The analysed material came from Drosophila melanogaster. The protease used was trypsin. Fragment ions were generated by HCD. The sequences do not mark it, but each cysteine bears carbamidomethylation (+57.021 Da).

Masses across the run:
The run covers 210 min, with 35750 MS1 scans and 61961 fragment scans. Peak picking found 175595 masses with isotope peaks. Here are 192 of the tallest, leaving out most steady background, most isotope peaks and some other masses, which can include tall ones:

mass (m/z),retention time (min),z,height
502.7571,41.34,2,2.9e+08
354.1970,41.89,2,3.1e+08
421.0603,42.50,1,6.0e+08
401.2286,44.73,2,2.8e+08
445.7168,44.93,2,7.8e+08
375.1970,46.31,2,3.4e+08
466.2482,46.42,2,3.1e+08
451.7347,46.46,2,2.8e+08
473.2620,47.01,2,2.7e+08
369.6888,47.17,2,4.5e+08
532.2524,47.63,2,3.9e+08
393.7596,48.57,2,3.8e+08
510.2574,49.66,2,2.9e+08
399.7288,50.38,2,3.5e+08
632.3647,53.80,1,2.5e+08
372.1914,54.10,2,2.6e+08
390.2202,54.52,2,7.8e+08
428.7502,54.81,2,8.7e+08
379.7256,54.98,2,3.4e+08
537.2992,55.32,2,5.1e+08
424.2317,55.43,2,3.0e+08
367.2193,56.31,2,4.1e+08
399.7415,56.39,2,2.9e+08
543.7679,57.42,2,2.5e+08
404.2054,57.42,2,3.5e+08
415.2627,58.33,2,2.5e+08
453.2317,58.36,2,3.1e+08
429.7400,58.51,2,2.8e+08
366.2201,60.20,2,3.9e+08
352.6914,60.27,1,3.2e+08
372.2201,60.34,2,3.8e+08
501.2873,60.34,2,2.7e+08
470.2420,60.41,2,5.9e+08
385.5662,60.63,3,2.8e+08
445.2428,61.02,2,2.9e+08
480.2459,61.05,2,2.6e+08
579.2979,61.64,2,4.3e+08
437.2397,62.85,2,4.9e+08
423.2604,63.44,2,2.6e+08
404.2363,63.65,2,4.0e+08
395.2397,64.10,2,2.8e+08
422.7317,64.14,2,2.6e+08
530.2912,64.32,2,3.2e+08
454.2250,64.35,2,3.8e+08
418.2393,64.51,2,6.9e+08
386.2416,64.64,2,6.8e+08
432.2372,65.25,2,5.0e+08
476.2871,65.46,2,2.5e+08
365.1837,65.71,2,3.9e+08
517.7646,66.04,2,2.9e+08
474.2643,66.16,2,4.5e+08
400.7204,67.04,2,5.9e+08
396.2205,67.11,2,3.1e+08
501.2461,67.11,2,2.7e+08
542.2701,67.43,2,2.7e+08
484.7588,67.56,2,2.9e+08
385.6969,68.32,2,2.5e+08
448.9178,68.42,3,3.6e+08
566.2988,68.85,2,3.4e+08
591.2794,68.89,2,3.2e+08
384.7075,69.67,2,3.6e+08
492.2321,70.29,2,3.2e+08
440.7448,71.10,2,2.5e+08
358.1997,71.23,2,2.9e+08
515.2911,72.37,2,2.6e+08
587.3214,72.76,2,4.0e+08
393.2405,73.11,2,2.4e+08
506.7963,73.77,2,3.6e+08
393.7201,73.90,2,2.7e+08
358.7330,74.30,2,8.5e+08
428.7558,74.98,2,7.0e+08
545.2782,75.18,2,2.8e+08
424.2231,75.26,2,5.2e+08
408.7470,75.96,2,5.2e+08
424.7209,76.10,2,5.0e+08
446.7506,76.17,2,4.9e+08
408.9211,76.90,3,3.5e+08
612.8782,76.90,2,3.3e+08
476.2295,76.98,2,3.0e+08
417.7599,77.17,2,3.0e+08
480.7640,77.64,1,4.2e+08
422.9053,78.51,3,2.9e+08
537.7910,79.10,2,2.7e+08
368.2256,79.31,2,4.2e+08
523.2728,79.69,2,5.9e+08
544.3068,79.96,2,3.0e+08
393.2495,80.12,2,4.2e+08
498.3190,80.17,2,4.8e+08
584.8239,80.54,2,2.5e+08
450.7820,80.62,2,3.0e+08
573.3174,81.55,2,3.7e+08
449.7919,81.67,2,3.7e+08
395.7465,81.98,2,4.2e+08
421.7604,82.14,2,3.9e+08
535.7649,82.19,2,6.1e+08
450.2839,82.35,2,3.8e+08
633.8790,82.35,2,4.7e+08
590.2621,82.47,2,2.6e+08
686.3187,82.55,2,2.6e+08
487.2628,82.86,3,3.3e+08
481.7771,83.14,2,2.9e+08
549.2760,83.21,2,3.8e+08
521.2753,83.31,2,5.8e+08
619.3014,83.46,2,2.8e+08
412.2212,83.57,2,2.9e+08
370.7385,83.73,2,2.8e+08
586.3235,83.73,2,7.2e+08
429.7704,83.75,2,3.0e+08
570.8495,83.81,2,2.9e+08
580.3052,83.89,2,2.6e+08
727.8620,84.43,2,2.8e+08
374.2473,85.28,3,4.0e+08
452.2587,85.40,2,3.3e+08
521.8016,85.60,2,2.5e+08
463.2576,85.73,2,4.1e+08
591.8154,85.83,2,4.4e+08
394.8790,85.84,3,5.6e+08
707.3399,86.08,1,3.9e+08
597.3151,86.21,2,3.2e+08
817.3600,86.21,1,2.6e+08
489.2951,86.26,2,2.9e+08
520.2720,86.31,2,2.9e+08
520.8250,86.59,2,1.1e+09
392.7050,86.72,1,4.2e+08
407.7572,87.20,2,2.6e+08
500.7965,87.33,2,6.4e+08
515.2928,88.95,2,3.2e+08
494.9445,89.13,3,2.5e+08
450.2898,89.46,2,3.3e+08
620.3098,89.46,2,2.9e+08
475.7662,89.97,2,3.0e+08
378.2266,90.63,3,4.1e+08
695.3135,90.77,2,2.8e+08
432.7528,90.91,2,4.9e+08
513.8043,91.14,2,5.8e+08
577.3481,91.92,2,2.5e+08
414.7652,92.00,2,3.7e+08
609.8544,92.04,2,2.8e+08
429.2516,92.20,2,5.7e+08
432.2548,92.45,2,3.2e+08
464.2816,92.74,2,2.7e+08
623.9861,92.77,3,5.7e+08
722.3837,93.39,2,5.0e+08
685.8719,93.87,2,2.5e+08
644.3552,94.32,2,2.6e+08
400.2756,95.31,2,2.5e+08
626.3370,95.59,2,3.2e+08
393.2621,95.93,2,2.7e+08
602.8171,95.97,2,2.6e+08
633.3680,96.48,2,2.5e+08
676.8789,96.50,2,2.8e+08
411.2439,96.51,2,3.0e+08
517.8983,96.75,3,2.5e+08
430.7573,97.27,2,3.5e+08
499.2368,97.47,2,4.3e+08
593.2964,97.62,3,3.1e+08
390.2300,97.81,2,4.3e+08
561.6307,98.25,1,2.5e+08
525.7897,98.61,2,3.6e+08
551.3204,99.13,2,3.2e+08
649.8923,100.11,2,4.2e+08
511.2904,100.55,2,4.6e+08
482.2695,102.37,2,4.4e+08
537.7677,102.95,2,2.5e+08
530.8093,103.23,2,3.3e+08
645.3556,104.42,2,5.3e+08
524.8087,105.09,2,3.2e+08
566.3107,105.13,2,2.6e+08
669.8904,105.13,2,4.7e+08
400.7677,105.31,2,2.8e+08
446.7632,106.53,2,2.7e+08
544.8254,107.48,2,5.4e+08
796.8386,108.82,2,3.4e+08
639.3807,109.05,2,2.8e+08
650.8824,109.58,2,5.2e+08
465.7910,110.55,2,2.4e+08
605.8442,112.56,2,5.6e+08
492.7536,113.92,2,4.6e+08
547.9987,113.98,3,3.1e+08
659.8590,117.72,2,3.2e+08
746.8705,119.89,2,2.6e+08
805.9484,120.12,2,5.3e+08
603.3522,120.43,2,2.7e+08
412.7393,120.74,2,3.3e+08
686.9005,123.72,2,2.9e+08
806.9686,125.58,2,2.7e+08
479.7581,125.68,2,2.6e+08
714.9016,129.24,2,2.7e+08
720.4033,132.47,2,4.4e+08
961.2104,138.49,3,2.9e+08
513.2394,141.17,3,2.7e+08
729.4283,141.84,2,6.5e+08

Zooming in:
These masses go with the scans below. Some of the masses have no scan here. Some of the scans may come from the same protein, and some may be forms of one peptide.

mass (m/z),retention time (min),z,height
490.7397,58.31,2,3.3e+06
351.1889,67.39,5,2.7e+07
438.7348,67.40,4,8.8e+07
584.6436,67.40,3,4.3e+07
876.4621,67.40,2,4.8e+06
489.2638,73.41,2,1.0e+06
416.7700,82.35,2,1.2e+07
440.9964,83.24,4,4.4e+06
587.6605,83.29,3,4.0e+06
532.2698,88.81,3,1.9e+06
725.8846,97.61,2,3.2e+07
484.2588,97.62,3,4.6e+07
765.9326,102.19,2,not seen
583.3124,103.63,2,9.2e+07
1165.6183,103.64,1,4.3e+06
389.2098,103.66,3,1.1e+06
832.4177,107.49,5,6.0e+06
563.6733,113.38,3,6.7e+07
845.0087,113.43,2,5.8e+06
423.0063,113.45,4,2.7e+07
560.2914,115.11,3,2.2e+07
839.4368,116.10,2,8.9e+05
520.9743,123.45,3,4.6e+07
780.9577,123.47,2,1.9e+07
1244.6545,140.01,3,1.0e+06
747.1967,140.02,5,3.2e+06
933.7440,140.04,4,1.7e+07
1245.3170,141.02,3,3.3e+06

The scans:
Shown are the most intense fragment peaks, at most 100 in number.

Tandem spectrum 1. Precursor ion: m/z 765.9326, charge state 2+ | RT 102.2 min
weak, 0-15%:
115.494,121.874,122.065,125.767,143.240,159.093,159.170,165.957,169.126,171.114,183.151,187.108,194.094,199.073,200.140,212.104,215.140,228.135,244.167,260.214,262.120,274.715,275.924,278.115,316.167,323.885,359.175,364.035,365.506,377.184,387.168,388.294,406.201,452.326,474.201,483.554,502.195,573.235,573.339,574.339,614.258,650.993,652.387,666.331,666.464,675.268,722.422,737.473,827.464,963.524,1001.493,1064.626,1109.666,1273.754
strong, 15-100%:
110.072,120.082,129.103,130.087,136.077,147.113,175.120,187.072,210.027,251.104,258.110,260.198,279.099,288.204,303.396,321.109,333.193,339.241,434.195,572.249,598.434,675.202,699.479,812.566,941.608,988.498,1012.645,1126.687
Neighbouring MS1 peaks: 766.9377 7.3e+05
Peak identities:
120.082,imm(F)
129.103,y1-H2O
130.087,y1-NH3
147.113,y1
187.072,b2
258.110,b3
260.198,y2
339.241,internal PIK
387.168,b4-H2O
388.294,y3
452.326,internal PIKL
502.195,b5-NH3
572.249,b6-H2O
573.235,b6-NH3
598.434,y5
699.479,y6
812.566,y7
941.608,y8
1012.645,y9
1109.666,y10-NH3
1126.687,y10
1273.754,y11
Sequence: EGAFNAEITPIKLK
Confidence: secure, 99%
Source protein: HL08109p (Acaa, Q9VL70)

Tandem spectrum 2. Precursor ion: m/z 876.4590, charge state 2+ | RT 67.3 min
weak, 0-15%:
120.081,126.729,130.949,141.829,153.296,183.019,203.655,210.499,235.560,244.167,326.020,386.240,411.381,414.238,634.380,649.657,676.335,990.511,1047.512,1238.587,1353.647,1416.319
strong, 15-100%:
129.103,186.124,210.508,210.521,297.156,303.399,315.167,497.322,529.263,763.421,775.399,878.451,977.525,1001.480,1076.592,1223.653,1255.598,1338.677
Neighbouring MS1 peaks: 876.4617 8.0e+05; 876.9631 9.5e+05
Peak identities:
120.081,imm(F)
129.103,y1-H2O
186.124,b2
244.167,y2
297.156,b3-H2O
315.167,b3
386.240,a4
414.238,b4
497.322,y4
529.263,b5
634.380,y5
676.335,b6
763.421,y6
775.399,b7
878.451,y7
977.525,y8
1076.592,y9
1223.653,y10
1238.587,b11-NH3
1255.598,b11
1338.677,y11
Sequence: GKEVDFVVDEHPRPK
Confidence: secure, 99%
Source protein: HL08109p (Acaa, Q9VL70)

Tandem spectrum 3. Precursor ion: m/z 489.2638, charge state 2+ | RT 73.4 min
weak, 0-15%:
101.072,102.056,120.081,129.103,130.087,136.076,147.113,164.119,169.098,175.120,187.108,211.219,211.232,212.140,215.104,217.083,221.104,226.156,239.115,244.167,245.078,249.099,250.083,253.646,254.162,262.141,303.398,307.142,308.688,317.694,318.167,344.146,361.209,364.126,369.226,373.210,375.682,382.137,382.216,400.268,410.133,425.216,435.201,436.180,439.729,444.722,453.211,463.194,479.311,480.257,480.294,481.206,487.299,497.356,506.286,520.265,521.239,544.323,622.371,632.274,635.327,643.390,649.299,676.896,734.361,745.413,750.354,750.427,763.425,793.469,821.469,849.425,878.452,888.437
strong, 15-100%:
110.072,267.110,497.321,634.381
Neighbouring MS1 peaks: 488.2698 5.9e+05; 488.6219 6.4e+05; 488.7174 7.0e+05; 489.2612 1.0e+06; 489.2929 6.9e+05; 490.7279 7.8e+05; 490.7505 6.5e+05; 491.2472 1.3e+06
Compared with scan 2, this peptide measures about 774.39 Da lighter. Recurring here: scan 2's y2, y4, y5, y6 and y7. Shifted by that mass: that scan's b11 to 481.206 (b4 here).
Peak identities:
102.056,imm(E)
110.072,imm(H)
129.103,y1-H2O
130.087,y1-NH3
147.113,y1
187.108,a2
215.104,b2
217.083,internal DE-CO
226.156,y2-H2O
239.115,internal EH-CO
244.167,y2
245.078,internal DE
249.099,internal EH-H2O
254.162,internal PR
267.110,internal EH
317.694,y5++
344.146,b3
364.126,internal DEH-H2O
373.210,y6-H2O++
382.137,internal DEH
382.216,y6++
400.268,y3
439.729,y7++
453.211,a4
463.194,b4-H2O
479.311,y4-H2O
480.257,p-H2O++
480.294,y4-NH3
481.206,b4
497.321,y4
520.265,internal EHPR
634.381,y5
734.361,b6
745.413,y6-H2O
763.425,y6
878.452,y7
Sequence: VDEHPRPK
Confidence: secure, 99%
Source protein: HL08109p (Acaa, Q9VL70)

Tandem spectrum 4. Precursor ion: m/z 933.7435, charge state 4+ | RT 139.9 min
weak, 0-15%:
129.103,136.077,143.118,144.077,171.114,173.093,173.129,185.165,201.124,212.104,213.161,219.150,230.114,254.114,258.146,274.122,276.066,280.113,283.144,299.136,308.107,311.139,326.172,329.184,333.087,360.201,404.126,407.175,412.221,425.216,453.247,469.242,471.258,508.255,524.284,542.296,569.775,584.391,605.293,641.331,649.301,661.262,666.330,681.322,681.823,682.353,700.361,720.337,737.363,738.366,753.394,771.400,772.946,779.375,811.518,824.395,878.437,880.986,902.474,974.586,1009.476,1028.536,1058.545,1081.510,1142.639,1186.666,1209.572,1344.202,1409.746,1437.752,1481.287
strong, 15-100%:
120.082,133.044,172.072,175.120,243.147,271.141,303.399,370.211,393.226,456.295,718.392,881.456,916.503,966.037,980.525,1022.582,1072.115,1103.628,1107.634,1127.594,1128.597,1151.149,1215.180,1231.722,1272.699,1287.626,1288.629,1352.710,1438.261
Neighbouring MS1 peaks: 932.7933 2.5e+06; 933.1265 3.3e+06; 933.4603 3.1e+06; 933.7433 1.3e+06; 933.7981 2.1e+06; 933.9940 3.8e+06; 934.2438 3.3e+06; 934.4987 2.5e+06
Peak identities:
133.044,imm(C(cam))
136.077,imm(Y)
143.118,internal GI-CO
144.077,a2
171.114,internal GI
172.072,b2
173.093,internal TA
173.129,internal VT-CO
175.120,y1
185.165,internal VI-CO
201.124,internal VT
212.104,internal TAG-H2O
213.161,internal VI
230.114,internal TAG
243.147,a3
254.114,b3-NH3
258.146,internal KE
271.141,b3
274.122,internal IC
276.066,internal CD
329.184,internal VTAG
333.087,internal CDG
370.211,b4
404.126,internal CDGA
453.247,b5-H2O
456.295,y4
471.258,b5
524.284,b6-H2O
542.296,b6
584.391,y5
682.353,b8-H2O
700.361,b8
753.394,b9-H2O
771.400,b9
772.946,y13++
811.518,y7
880.986,y15++
916.503,y16++
966.037,y17++
974.586,y8
1022.582,y18++
1028.536,b12
1072.115,y19++
1103.628,y9
1107.634,y20++
1142.639,y21-NH3++
1151.149,y21++
1186.666,y22++
1215.180,y23++
1231.722,y10
1272.699,y24++
1344.202,y25-NH3++
1352.710,y25++
1437.752,y27++
1438.261,y27++ isotope
1481.287,y28++
Sequence: NGVVTAGTASGICDGASAVIVASEEALKEYNLKPLAR
Confidence: secure, 99%
Source protein: HL08109p (Acaa, Q9VL70)
Likely co-fragmented peptide: YFAGNLASGGAAGATSLCFVYPLDFAR, 3+, precursor 932.79. Ions: b2 311.139, y3 393.226, y4 508.255, b6 666.330, y6 718.392, b7 737.363, b8 824.395, y7 881.456, y8 980.525, b11 1009.476, y9 1127.594, y10 1287.626

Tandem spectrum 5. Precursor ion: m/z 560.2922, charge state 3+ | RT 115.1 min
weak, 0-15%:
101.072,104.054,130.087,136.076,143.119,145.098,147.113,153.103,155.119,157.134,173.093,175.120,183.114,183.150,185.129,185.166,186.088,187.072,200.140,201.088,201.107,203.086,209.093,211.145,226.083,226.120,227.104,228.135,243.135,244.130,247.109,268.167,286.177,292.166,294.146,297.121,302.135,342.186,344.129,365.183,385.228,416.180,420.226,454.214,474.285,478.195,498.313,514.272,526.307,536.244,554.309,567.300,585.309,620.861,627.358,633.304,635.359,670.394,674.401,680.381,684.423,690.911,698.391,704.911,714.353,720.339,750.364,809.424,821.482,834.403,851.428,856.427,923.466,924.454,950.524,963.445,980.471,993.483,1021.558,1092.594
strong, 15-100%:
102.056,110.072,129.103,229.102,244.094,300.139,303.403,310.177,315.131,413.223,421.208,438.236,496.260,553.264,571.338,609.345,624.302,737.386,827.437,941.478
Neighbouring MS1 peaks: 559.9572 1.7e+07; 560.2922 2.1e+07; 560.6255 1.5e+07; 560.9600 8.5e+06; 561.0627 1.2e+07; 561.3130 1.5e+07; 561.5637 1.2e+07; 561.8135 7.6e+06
Peak identities:
101.072,imm(Q)
102.056,imm(E)
104.054,imm(M)
129.103,y1-H2O
130.087,y1-NH3
136.076,imm(Y)
145.098,internal TA-CO
147.113,y1
157.134,internal AL-CO
173.093,internal TA
183.150,a2
185.129,internal AL
187.072,internal AD
200.140,internal NL-CO
201.088,internal AE
201.107,internal PM-CO
203.086,internal MA
211.145,b2
226.083,internal EN-H2O
228.135,internal NL
229.102,internal PM
244.094,internal EN
268.167,internal ALT-H2O
286.177,internal ALT
292.166,y2-H2O
297.121,internal AEN-H2O
300.139,internal PMA
302.135,internal TAE
310.177,y2
315.131,internal AEN
342.186,b3
385.228,a4
413.223,b4
416.180,internal TAEN
420.226,y3-H2O
421.208,y3-NH3
438.236,y3
478.195,internal ADQY
498.313,a5
514.272,internal PMALT
526.307,b5
553.264,y4
585.309,internal PMALTA
609.345,b6-H2O
624.302,y5
627.358,b6
670.394,a7
680.381,b7-H2O
698.391,b7
737.386,y6
809.424,b8-H2O
827.437,b8
834.403,y7-NH3
851.428,y7
923.466,b9-H2O
924.454,b9-NH3
941.478,b9
963.445,y8-NH3
980.471,y8
Sequence: LPMALTAENLADQYK isolated at M+1
Confidence: probable, 95%
Source protein: HL08109p (Acaa, Q9VL70)

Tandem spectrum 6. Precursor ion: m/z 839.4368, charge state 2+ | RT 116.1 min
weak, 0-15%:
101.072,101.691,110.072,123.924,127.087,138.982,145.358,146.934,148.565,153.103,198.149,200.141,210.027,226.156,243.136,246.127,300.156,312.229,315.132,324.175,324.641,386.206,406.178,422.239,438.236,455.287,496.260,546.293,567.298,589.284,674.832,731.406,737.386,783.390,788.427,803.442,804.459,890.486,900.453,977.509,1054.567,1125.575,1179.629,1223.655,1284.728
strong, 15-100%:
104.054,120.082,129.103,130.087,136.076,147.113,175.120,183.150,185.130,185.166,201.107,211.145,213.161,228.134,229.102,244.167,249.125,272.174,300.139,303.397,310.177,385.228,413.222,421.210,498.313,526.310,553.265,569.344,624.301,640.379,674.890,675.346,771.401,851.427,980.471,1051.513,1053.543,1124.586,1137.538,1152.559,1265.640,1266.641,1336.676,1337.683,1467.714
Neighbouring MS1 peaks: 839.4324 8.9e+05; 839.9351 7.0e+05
Peak identities:
101.072,imm(Q)
104.054,imm(M)
129.103,y1-H2O
130.087,y1-NH3
136.076,imm(Y)
147.113,y1
183.150,a2
211.145,b2
300.139,internal PMA
300.156,internal LAD
310.177,y2
315.132,internal AEN
324.175,b3-H2O
385.228,a4
413.222,b4
421.210,y3-NH3
438.236,y3
498.313,a5
526.310,b5
553.265,y4
624.301,y5
737.386,y6
851.427,y7
980.471,y8
1051.513,y9
1054.567,b10
1152.559,y10
1265.640,y11
1266.641,y11 isotope
1336.676,y12
1337.683,y12 isotope
1467.714,y13
Sequence: LPMALTAENLADQYK
Confidence: secure, 99%
Source protein: HL08109p (Acaa, Q9VL70)

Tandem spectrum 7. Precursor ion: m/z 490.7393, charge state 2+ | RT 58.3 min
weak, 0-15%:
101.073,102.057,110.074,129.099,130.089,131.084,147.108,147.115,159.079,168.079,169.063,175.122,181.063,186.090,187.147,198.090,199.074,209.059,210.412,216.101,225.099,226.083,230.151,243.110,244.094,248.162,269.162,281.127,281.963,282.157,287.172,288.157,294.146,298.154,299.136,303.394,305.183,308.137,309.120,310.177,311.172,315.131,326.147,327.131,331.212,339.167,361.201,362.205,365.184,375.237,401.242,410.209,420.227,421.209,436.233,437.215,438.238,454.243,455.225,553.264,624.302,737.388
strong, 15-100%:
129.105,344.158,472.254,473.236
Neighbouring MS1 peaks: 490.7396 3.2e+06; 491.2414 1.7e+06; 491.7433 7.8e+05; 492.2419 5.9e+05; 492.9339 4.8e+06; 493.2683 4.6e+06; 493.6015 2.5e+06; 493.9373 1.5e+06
Against scan 6, this peptide measures about 697.39 Da lighter. The peaks in common include that scan's y1, y2, y3, y4, y5 and y6.
Peak identities:
129.105,y1-H2O
130.089,y1-NH3
147.115,y1
216.101,a2
226.083,b2-H2O
244.094,b2
310.177,y2
339.167,b3-H2O
410.209,b4-H2O
420.227,y3-H2O
421.209,y3-NH3
438.238,y3
553.264,y4
624.302,y5
737.388,y6
Sequence: ENLADQYK
Confidence: secure, 99%
Source protein: HL08109p (Acaa, Q9VL70)

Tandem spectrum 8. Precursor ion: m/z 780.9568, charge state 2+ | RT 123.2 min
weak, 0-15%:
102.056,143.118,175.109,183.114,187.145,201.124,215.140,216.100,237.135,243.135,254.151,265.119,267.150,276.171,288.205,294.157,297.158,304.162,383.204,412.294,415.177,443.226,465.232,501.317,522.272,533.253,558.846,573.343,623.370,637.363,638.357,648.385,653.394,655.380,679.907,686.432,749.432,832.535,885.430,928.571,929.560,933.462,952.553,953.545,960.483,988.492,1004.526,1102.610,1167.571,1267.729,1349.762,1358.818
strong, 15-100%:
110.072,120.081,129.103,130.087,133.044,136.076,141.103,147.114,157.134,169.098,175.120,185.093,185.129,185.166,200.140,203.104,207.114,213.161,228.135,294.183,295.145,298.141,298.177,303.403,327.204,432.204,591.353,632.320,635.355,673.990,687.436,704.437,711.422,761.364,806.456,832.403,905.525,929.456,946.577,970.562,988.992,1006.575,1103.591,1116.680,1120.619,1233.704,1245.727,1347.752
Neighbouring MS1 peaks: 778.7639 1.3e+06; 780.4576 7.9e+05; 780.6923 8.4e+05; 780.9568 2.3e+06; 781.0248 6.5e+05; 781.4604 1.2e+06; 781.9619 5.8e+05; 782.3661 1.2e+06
Peak identities:
102.056,imm(E)
120.081,imm(F)
129.103,y1-H2O
130.087,y1-NH3
147.114,y1
175.109,a2
185.093,b2-H2O
203.104,b2
276.171,y2-H2O
294.183,y2
298.177,b3-H2O
558.846,y10++
573.343,y5-H2O
591.353,y5
623.370,y11++
679.907,y12++
686.432,y6-H2O
704.437,y6
832.535,y7
928.571,y8-H2O
929.560,y8-NH3
946.577,y8
952.553,b9-H2O
953.545,b9-NH3
970.562,b9
1116.680,y10
1245.727,y11
1267.729,b12
1358.818,y12
Sequence: TTIEGLNKLPSLFK
Confidence: secure, 99%
Source protein: HL08109p (Acaa, Q9VL70)

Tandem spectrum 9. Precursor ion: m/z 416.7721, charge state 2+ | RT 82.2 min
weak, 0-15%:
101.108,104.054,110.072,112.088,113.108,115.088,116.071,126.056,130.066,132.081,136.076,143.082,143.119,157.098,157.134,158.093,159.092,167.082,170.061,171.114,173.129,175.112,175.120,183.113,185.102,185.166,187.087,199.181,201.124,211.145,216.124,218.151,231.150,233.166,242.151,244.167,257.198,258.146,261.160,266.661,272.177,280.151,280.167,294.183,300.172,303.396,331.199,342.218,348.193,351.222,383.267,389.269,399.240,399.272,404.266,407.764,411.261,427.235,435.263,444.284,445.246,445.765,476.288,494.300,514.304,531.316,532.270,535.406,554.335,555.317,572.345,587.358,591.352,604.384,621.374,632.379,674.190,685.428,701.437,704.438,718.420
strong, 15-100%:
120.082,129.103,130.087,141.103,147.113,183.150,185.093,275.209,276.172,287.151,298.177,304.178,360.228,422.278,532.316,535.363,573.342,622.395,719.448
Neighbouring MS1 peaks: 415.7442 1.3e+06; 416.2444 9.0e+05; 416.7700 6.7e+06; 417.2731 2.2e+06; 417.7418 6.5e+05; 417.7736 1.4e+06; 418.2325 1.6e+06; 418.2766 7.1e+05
Peak identities:
101.108,imm(K)
120.082,imm(F)
129.103,y1-H2O
130.087,y1-NH3
147.113,y1
157.098,internal PS-CO
167.082,internal PS-H2O
173.129,internal SL-CO
183.113,internal SL-H2O
183.150,a2
185.093,internal PS
201.124,internal SL
211.145,b2
233.166,internal LF-CO
257.198,y2-H2O
261.160,internal LF
275.209,y2
276.172,internal FK
280.167,b3-H2O
298.177,b3
348.193,internal SLF
351.222,y6-H2O++
360.228,y6++
383.267,a4
404.266,y3-H2O
407.764,p-H2O++
411.261,b4
422.278,y3
445.246,internal PSLF
476.288,internal SLFK
535.363,y4
573.342,internal PSLFK
604.384,y5-H2O
622.395,y5
701.437,y6-H2O
719.448,y6
Sequence: LPSLFKK
Confidence: secure, 99%
Source protein: HL08109p (Acaa, Q9VL70)

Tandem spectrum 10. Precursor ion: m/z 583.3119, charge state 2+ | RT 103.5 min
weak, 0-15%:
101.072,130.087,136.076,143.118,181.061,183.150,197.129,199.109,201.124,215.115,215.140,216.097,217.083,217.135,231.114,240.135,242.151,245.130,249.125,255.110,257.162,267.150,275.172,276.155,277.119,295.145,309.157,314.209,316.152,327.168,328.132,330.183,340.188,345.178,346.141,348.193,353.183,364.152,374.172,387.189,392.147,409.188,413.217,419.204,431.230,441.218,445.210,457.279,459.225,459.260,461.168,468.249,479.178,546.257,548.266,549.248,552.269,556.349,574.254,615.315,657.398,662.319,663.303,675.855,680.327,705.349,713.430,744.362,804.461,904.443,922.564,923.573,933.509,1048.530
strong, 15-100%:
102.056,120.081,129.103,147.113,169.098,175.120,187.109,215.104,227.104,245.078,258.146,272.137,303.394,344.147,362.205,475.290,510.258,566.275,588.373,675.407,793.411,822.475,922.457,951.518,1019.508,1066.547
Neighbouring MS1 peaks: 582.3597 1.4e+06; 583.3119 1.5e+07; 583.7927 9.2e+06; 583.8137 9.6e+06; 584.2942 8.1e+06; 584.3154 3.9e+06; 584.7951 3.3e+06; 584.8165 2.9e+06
Peak identities:
101.072,imm(Q)
102.056,imm(E)
120.081,imm(F)
129.103,y1-H2O
130.087,y1-NH3
147.113,y1
187.109,a2
201.124,internal SL
215.104,b2
216.097,internal SQ
217.083,internal DE-CO
245.078,internal DE
249.125,internal EF-CO
257.162,y2-H2O
258.146,y2-NH3
275.172,y2
277.119,internal EF
314.209,internal SLL
316.152,a3
330.183,internal FSL-H2O
344.147,b3
345.178,y3-NH3
346.141,internal EFS-H2O
348.193,internal FSL
362.205,y3
364.152,internal EFS
392.147,internal DEF
457.279,y4-H2O
475.290,y4
479.178,internal DEFS
588.373,y5
657.398,y6-H2O
675.407,y6
804.461,y7-H2O
822.475,y7
933.509,y8-H2O
951.518,y8
1019.508,b9
1048.530,y9-H2O
1066.547,y9
Sequence: VDEFSLLSQK
Confidence: secure, 99%
Source protein: HL08109p (Acaa, Q9VL70)
Likely co-fragmented peptide: FPEIQFEEK, 2+, precursor 583.79. Ions: b2 245.130, y2 276.155, b3 374.172, y4 552.269, b5 615.315, y5 680.327, y6 793.411, y7 922.457

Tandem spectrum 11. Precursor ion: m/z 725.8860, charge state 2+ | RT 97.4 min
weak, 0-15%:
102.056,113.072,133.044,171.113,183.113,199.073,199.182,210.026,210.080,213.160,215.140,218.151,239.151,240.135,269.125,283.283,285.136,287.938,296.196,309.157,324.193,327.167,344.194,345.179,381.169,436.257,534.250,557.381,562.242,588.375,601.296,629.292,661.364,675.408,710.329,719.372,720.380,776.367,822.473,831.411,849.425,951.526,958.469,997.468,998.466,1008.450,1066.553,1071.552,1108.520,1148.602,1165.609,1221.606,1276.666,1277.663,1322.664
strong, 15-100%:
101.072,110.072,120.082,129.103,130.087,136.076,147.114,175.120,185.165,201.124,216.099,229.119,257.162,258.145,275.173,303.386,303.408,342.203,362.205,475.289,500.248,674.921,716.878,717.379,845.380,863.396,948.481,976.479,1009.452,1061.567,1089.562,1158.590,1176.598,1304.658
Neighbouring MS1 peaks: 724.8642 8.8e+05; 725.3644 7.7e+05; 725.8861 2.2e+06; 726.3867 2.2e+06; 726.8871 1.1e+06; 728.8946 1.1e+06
Against scan 10, the neutral mass is about 285.15 Da heavier. The peaks in common include that scan's y2, y3, y4, y5, y6, y7, y8 and y9. Shifted by that mass: scan 10's b2 to 500.248 (b4 here), b3 to 629.292 (b5 here), b9 to 1304.658 (b11 here).
Peak identities:
101.072,imm(Q)
102.056,a1
120.082,imm(F)
129.103,y1-H2O
130.087,y1-NH3
147.114,y1
183.113,internal SL-H2O
201.124,internal SL
216.099,internal SQ
257.162,y2-H2O
258.145,y2-NH3
269.125,b2-NH3
275.173,y2
344.194,y3-H2O
345.179,y3-NH3
362.205,y3
475.289,y4
500.248,b4
588.375,y5
601.296,a5
629.292,b5
661.364,y11++
675.408,y6
716.878,p-H2O++
717.379,p-NH3++
776.367,b6
822.473,y7
845.380,b7-H2O
863.396,b7
948.481,a8
951.526,y8
958.469,b8-H2O
976.479,b8
1061.567,a9
1066.553,y9
1071.552,b9-H2O
1089.562,b9
1148.602,y10-NH3
1158.590,b10-H2O
1165.609,y10
1176.598,b10
1276.666,a11
1277.663,a11 isotope
1304.658,b11
Sequence: ERVDEFSLLSQK
Confidence: secure, 99%
Source protein: HL08109p (Acaa, Q9VL70)

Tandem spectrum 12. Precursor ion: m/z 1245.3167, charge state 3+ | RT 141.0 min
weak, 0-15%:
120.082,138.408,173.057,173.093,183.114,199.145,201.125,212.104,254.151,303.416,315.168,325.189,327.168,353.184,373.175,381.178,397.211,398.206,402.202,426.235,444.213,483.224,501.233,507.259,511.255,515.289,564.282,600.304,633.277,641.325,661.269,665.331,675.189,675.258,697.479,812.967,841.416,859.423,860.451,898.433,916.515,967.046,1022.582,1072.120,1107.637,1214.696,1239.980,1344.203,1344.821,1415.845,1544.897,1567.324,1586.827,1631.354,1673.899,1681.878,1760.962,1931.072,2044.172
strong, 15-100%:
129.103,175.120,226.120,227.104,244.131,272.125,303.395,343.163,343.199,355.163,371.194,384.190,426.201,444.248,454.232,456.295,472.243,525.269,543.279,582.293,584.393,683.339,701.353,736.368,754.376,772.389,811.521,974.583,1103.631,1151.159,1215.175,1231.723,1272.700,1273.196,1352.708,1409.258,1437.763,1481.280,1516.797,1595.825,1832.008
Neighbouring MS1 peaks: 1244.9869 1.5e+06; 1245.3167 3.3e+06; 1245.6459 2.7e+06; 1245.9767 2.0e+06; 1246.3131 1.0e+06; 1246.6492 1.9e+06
Peak identities:
173.057,b2
173.093,internal TA
175.120,y1
183.114,internal VT-H2O
199.145,internal VV
201.125,internal VT
244.131,a3
272.125,b3
343.199,a4
353.184,b4-H2O
371.194,b4
444.248,a5
454.232,b5-H2O
456.295,y4
472.243,b5
515.289,a6
525.269,b6-H2O
543.279,b6
582.293,b7-H2O
584.393,y5
600.304,b7
683.339,b8-H2O
697.479,y6
701.353,b8
754.376,b9-H2O
772.389,b9
811.521,y7
841.416,b10-H2O
859.423,b10
898.433,b11-H2O
916.515,y16++
974.583,y8
1022.582,y18++
1072.120,y19++
1103.631,y9
1107.637,y20++
1151.159,y21++
1214.696,y10-NH3
1215.175,y23++
1231.723,y10
1272.700,y24++
1273.196,y24++ isotope
1344.203,y25-NH3++
1344.821,y11
1352.708,y25++
1409.258,y26++
1415.845,y12
1437.763,y27++
1481.280,y28++
1516.797,y29++
1544.897,y13
1567.324,y30++
1586.827,y31-H2O++
1595.825,y31++
1631.354,y32++
1681.878,y33++
1760.962,y15
1832.008,y16
1931.072,y17
2044.172,y18
Sequence: N[Deamidated]GVVTAGTASGICDGASAVIVASEEALKEYNLKPLAR isolated at M+1
Confidence: probable, 90%
Source protein: HL08109p (Acaa, Q9VL70)

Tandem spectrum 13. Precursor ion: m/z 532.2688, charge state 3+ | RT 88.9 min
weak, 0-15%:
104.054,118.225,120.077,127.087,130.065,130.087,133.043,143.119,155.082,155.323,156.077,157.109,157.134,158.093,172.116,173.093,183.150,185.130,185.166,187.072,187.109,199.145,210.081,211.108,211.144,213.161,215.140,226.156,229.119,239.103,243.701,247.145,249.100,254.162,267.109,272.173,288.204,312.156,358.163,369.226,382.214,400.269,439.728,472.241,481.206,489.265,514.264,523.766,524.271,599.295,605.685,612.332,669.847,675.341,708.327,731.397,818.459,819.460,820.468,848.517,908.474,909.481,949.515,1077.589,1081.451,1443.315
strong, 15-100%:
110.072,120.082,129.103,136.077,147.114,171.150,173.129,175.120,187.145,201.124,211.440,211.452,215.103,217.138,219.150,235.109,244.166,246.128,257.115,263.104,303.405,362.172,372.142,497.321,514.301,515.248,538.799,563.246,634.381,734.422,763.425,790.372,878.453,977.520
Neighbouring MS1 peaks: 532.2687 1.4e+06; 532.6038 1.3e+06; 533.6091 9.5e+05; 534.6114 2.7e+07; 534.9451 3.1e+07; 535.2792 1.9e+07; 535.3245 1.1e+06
Relative to scan 2, this peptide measures about 157.12 Da lighter. The peaks in common include that scan's y2, y4, y5, y6, y7 and y8. Shifted by that mass: scan 2's b4 to 257.115 (b2 here), b5 to 372.142 (b3 here).
Peak identities:
110.072,imm(H)
120.082,imm(F)
129.103,y1-H2O
130.087,y1-NH3
147.114,y1
226.156,y2-H2O
229.119,a2
239.103,b2-H2O
244.166,y2
257.115,b2
362.172,internal VDF
372.142,b3
382.214,y6++
400.269,y3
439.728,y7++
481.206,internal VDEH
489.265,y8++
497.321,y4
538.799,y9++
612.332,y10++
634.381,y5
669.847,y11++
763.425,y6
878.453,y7
977.520,y8
Sequence: [Formyl]-EVDFVVDEHPRPK
Confidence: probable, 85%
Source protein: HL08109p (Acaa, Q9VL70)

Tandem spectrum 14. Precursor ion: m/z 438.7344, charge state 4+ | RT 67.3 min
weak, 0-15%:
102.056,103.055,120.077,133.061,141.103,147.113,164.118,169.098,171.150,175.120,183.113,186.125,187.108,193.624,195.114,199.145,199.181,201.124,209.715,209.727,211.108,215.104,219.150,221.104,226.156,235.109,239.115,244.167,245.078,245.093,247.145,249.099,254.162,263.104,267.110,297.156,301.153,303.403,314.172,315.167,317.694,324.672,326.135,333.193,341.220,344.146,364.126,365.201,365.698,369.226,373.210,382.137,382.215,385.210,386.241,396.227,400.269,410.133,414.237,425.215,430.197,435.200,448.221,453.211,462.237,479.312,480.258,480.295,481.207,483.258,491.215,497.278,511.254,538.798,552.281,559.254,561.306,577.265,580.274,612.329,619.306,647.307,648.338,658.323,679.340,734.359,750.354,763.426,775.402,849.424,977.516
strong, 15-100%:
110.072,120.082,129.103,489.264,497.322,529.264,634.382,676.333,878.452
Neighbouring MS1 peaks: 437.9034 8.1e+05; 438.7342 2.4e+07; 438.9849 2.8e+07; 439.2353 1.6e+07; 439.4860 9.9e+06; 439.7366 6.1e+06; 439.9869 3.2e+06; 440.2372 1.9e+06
The same neutral mass as scan 2, in a different charge state and at about the same time. Shared peaks include that scan's b6, b7, y2, y4, y5, y6, y7 and y8.
Peak identities:
102.056,imm(E)
110.072,imm(H)
120.082,imm(F)
129.103,y1-H2O
147.113,y1
169.098,b2-NH3
171.150,internal VV-CO
186.125,b2
187.108,internal VD-CO
199.145,internal VV
215.104,internal VD
219.150,internal FV-CO
226.156,y2-H2O
235.109,internal DF-CO
239.115,internal EH-CO
244.167,y2
245.078,internal DE
247.145,internal FV
249.099,internal EH-H2O
254.162,internal PR
263.104,internal DF
267.110,internal EH
297.156,b3-H2O
314.172,internal VVD
315.167,b3
317.694,y5++
326.135,internal EVD-H2O
344.146,internal EVD
364.126,internal DEH-H2O
373.210,y6-H2O++
382.137,internal DEH
382.215,y6++
386.241,a4
396.227,b4-H2O
400.269,y3
414.237,b4
479.312,y4-H2O
480.258,y8-H2O++
480.295,y4-NH3
481.207,internal VDEH
489.264,y8++
491.215,internal EVDF
497.322,y4
511.254,b5-H2O
529.264,b5
538.798,y9++
612.329,y10++
634.382,y5
648.338,a6
658.323,b6-H2O
676.333,b6
763.426,y6
775.402,b7
878.452,y7
977.516,y8
Sequence: GKEVDFVVDEHPRPK
Confidence: secure, 99%
Source protein: HL08109p (Acaa, Q9VL70)

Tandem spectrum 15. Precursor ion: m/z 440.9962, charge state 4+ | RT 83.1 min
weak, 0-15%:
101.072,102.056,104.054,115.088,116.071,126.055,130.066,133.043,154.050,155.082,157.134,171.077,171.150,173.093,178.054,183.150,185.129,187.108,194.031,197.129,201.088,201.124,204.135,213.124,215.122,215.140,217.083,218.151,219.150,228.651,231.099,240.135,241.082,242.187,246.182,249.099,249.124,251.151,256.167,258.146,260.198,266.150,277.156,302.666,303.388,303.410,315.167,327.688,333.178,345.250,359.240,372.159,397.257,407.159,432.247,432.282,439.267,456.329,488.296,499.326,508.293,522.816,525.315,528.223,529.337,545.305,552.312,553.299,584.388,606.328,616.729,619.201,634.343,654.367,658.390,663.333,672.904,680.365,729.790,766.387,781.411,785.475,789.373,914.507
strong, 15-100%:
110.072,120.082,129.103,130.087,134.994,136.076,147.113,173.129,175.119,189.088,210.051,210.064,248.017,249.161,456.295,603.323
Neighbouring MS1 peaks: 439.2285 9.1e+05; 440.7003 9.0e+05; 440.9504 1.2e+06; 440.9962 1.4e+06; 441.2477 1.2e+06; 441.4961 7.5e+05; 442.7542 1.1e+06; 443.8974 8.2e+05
Relative to scan 4, the neutral mass is about 1970.99 Da lighter. Shared peaks include that scan's y1, y4 and y5.
Peak identities:
102.056,imm(E)
136.076,imm(Y)
175.119,y1
189.088,a2
217.083,b2
228.651,y4++
359.240,y3
439.267,y4-NH3
456.295,y4
552.312,y9++
584.388,y5
672.904,y11++
Sequence: SEEALKEYNLKPLAR
Confidence: secure, 99%
Source protein: HL08109p (Acaa, Q9VL70)

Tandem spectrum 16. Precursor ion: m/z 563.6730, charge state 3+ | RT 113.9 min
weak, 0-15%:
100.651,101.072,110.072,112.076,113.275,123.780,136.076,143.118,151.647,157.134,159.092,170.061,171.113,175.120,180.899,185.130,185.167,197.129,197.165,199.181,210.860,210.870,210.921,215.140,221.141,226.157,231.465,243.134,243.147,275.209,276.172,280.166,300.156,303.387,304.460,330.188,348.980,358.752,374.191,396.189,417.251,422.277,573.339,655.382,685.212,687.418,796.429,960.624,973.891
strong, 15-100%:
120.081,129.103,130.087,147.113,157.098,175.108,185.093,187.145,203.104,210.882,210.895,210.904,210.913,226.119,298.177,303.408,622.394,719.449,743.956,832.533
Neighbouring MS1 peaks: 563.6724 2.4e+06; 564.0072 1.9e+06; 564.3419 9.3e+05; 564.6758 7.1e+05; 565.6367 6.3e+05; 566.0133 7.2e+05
Against scan 8, this peptide measures about 128.10 Da heavier. Shared peaks include that scan's b2 and y1. Moved by the same mass, divided by the ion's charge: that scan's y2 to 422.277 (y3 here), y5 to 719.449 (y6 here), y6 to 832.533 (y7 here), y7 to 960.624 (y8 here), y11++ to 687.418 (y12++ here).
Peak identities:
120.081,imm(F)
129.103,y1-H2O
130.087,y1-NH3
147.113,y1
175.108,a2
185.093,b2-H2O
203.104,b2
275.209,y2
298.177,b3-H2O
300.156,internal IEG
422.277,y3
573.339,internal PSLFK
622.394,y5
687.418,y12++
719.449,y6
743.956,y13++
832.533,y7
960.624,y8
Sequence: TTIEGLNKLPSLFKK
Confidence: secure, 99%
Source protein: HL08109p (Acaa, Q9VL70)

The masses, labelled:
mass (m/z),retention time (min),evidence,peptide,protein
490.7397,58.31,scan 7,ENLADQYK,Acaa
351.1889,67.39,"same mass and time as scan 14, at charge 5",GKEVDFVVDEHPRPK,Acaa
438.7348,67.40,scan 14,GKEVDFVVDEHPRPK,Acaa
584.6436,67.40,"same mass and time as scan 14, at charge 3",GKEVDFVVDEHPRPK,Acaa
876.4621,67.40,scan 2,GKEVDFVVDEHPRPK,Acaa
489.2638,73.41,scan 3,VDEHPRPK,Acaa
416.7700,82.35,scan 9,LPSLFKK,Acaa
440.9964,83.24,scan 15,SEEALKEYNLKPLAR,Acaa
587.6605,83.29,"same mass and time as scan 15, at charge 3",SEEALKEYNLKPLAR,Acaa
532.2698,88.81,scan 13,[Formyl]-EVDFVVDEHPRPK,Acaa
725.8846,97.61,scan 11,ERVDEFSLLSQK,Acaa
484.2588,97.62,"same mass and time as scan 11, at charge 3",ERVDEFSLLSQK,Acaa
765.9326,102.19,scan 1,EGAFNAEITPIKLK,Acaa
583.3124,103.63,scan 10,VDEFSLLSQK,Acaa
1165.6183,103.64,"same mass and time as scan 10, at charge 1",VDEFSLLSQK,Acaa
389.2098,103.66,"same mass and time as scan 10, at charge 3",VDEFSLLSQK,Acaa
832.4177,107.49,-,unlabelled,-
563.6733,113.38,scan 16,TTIEGLNKLPSLFKK,Acaa
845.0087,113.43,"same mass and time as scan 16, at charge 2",TTIEGLNKLPSLFKK,Acaa
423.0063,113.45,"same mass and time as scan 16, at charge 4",TTIEGLNKLPSLFKK,Acaa
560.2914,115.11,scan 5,LPMALTAENLADQYK isolated at M+1,Acaa
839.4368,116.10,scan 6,LPMALTAENLADQYK,Acaa
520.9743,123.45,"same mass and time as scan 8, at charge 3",TTIEGLNKLPSLFK,Acaa
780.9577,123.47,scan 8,TTIEGLNKLPSLFK,Acaa
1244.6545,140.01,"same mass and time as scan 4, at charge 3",NGVVTAGTASGICDGASAVIVASEEALKEYNLKPLAR,Acaa
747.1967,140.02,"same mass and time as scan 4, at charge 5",NGVVTAGTASGICDGASAVIVASEEALKEYNLKPLAR,Acaa
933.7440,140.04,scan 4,NGVVTAGTASGICDGASAVIVASEEALKEYNLKPLAR,Acaa
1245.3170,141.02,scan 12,N[Deamidated]GVVTAGTASGICDGASAVIVASEEALKEYNLKPLAR isolated at M+1,Acaa

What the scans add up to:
- Scans 1, 2, 3, 4, 5, 6, 7, 8, 9, 10, 11, 12, 13, 14, 15 and 16: 13 peptides of HL08109p (Acaa, Q9VL70). These scans cover residues 161-175, 179-190, 198-211 and 214-280 of its 398 residues.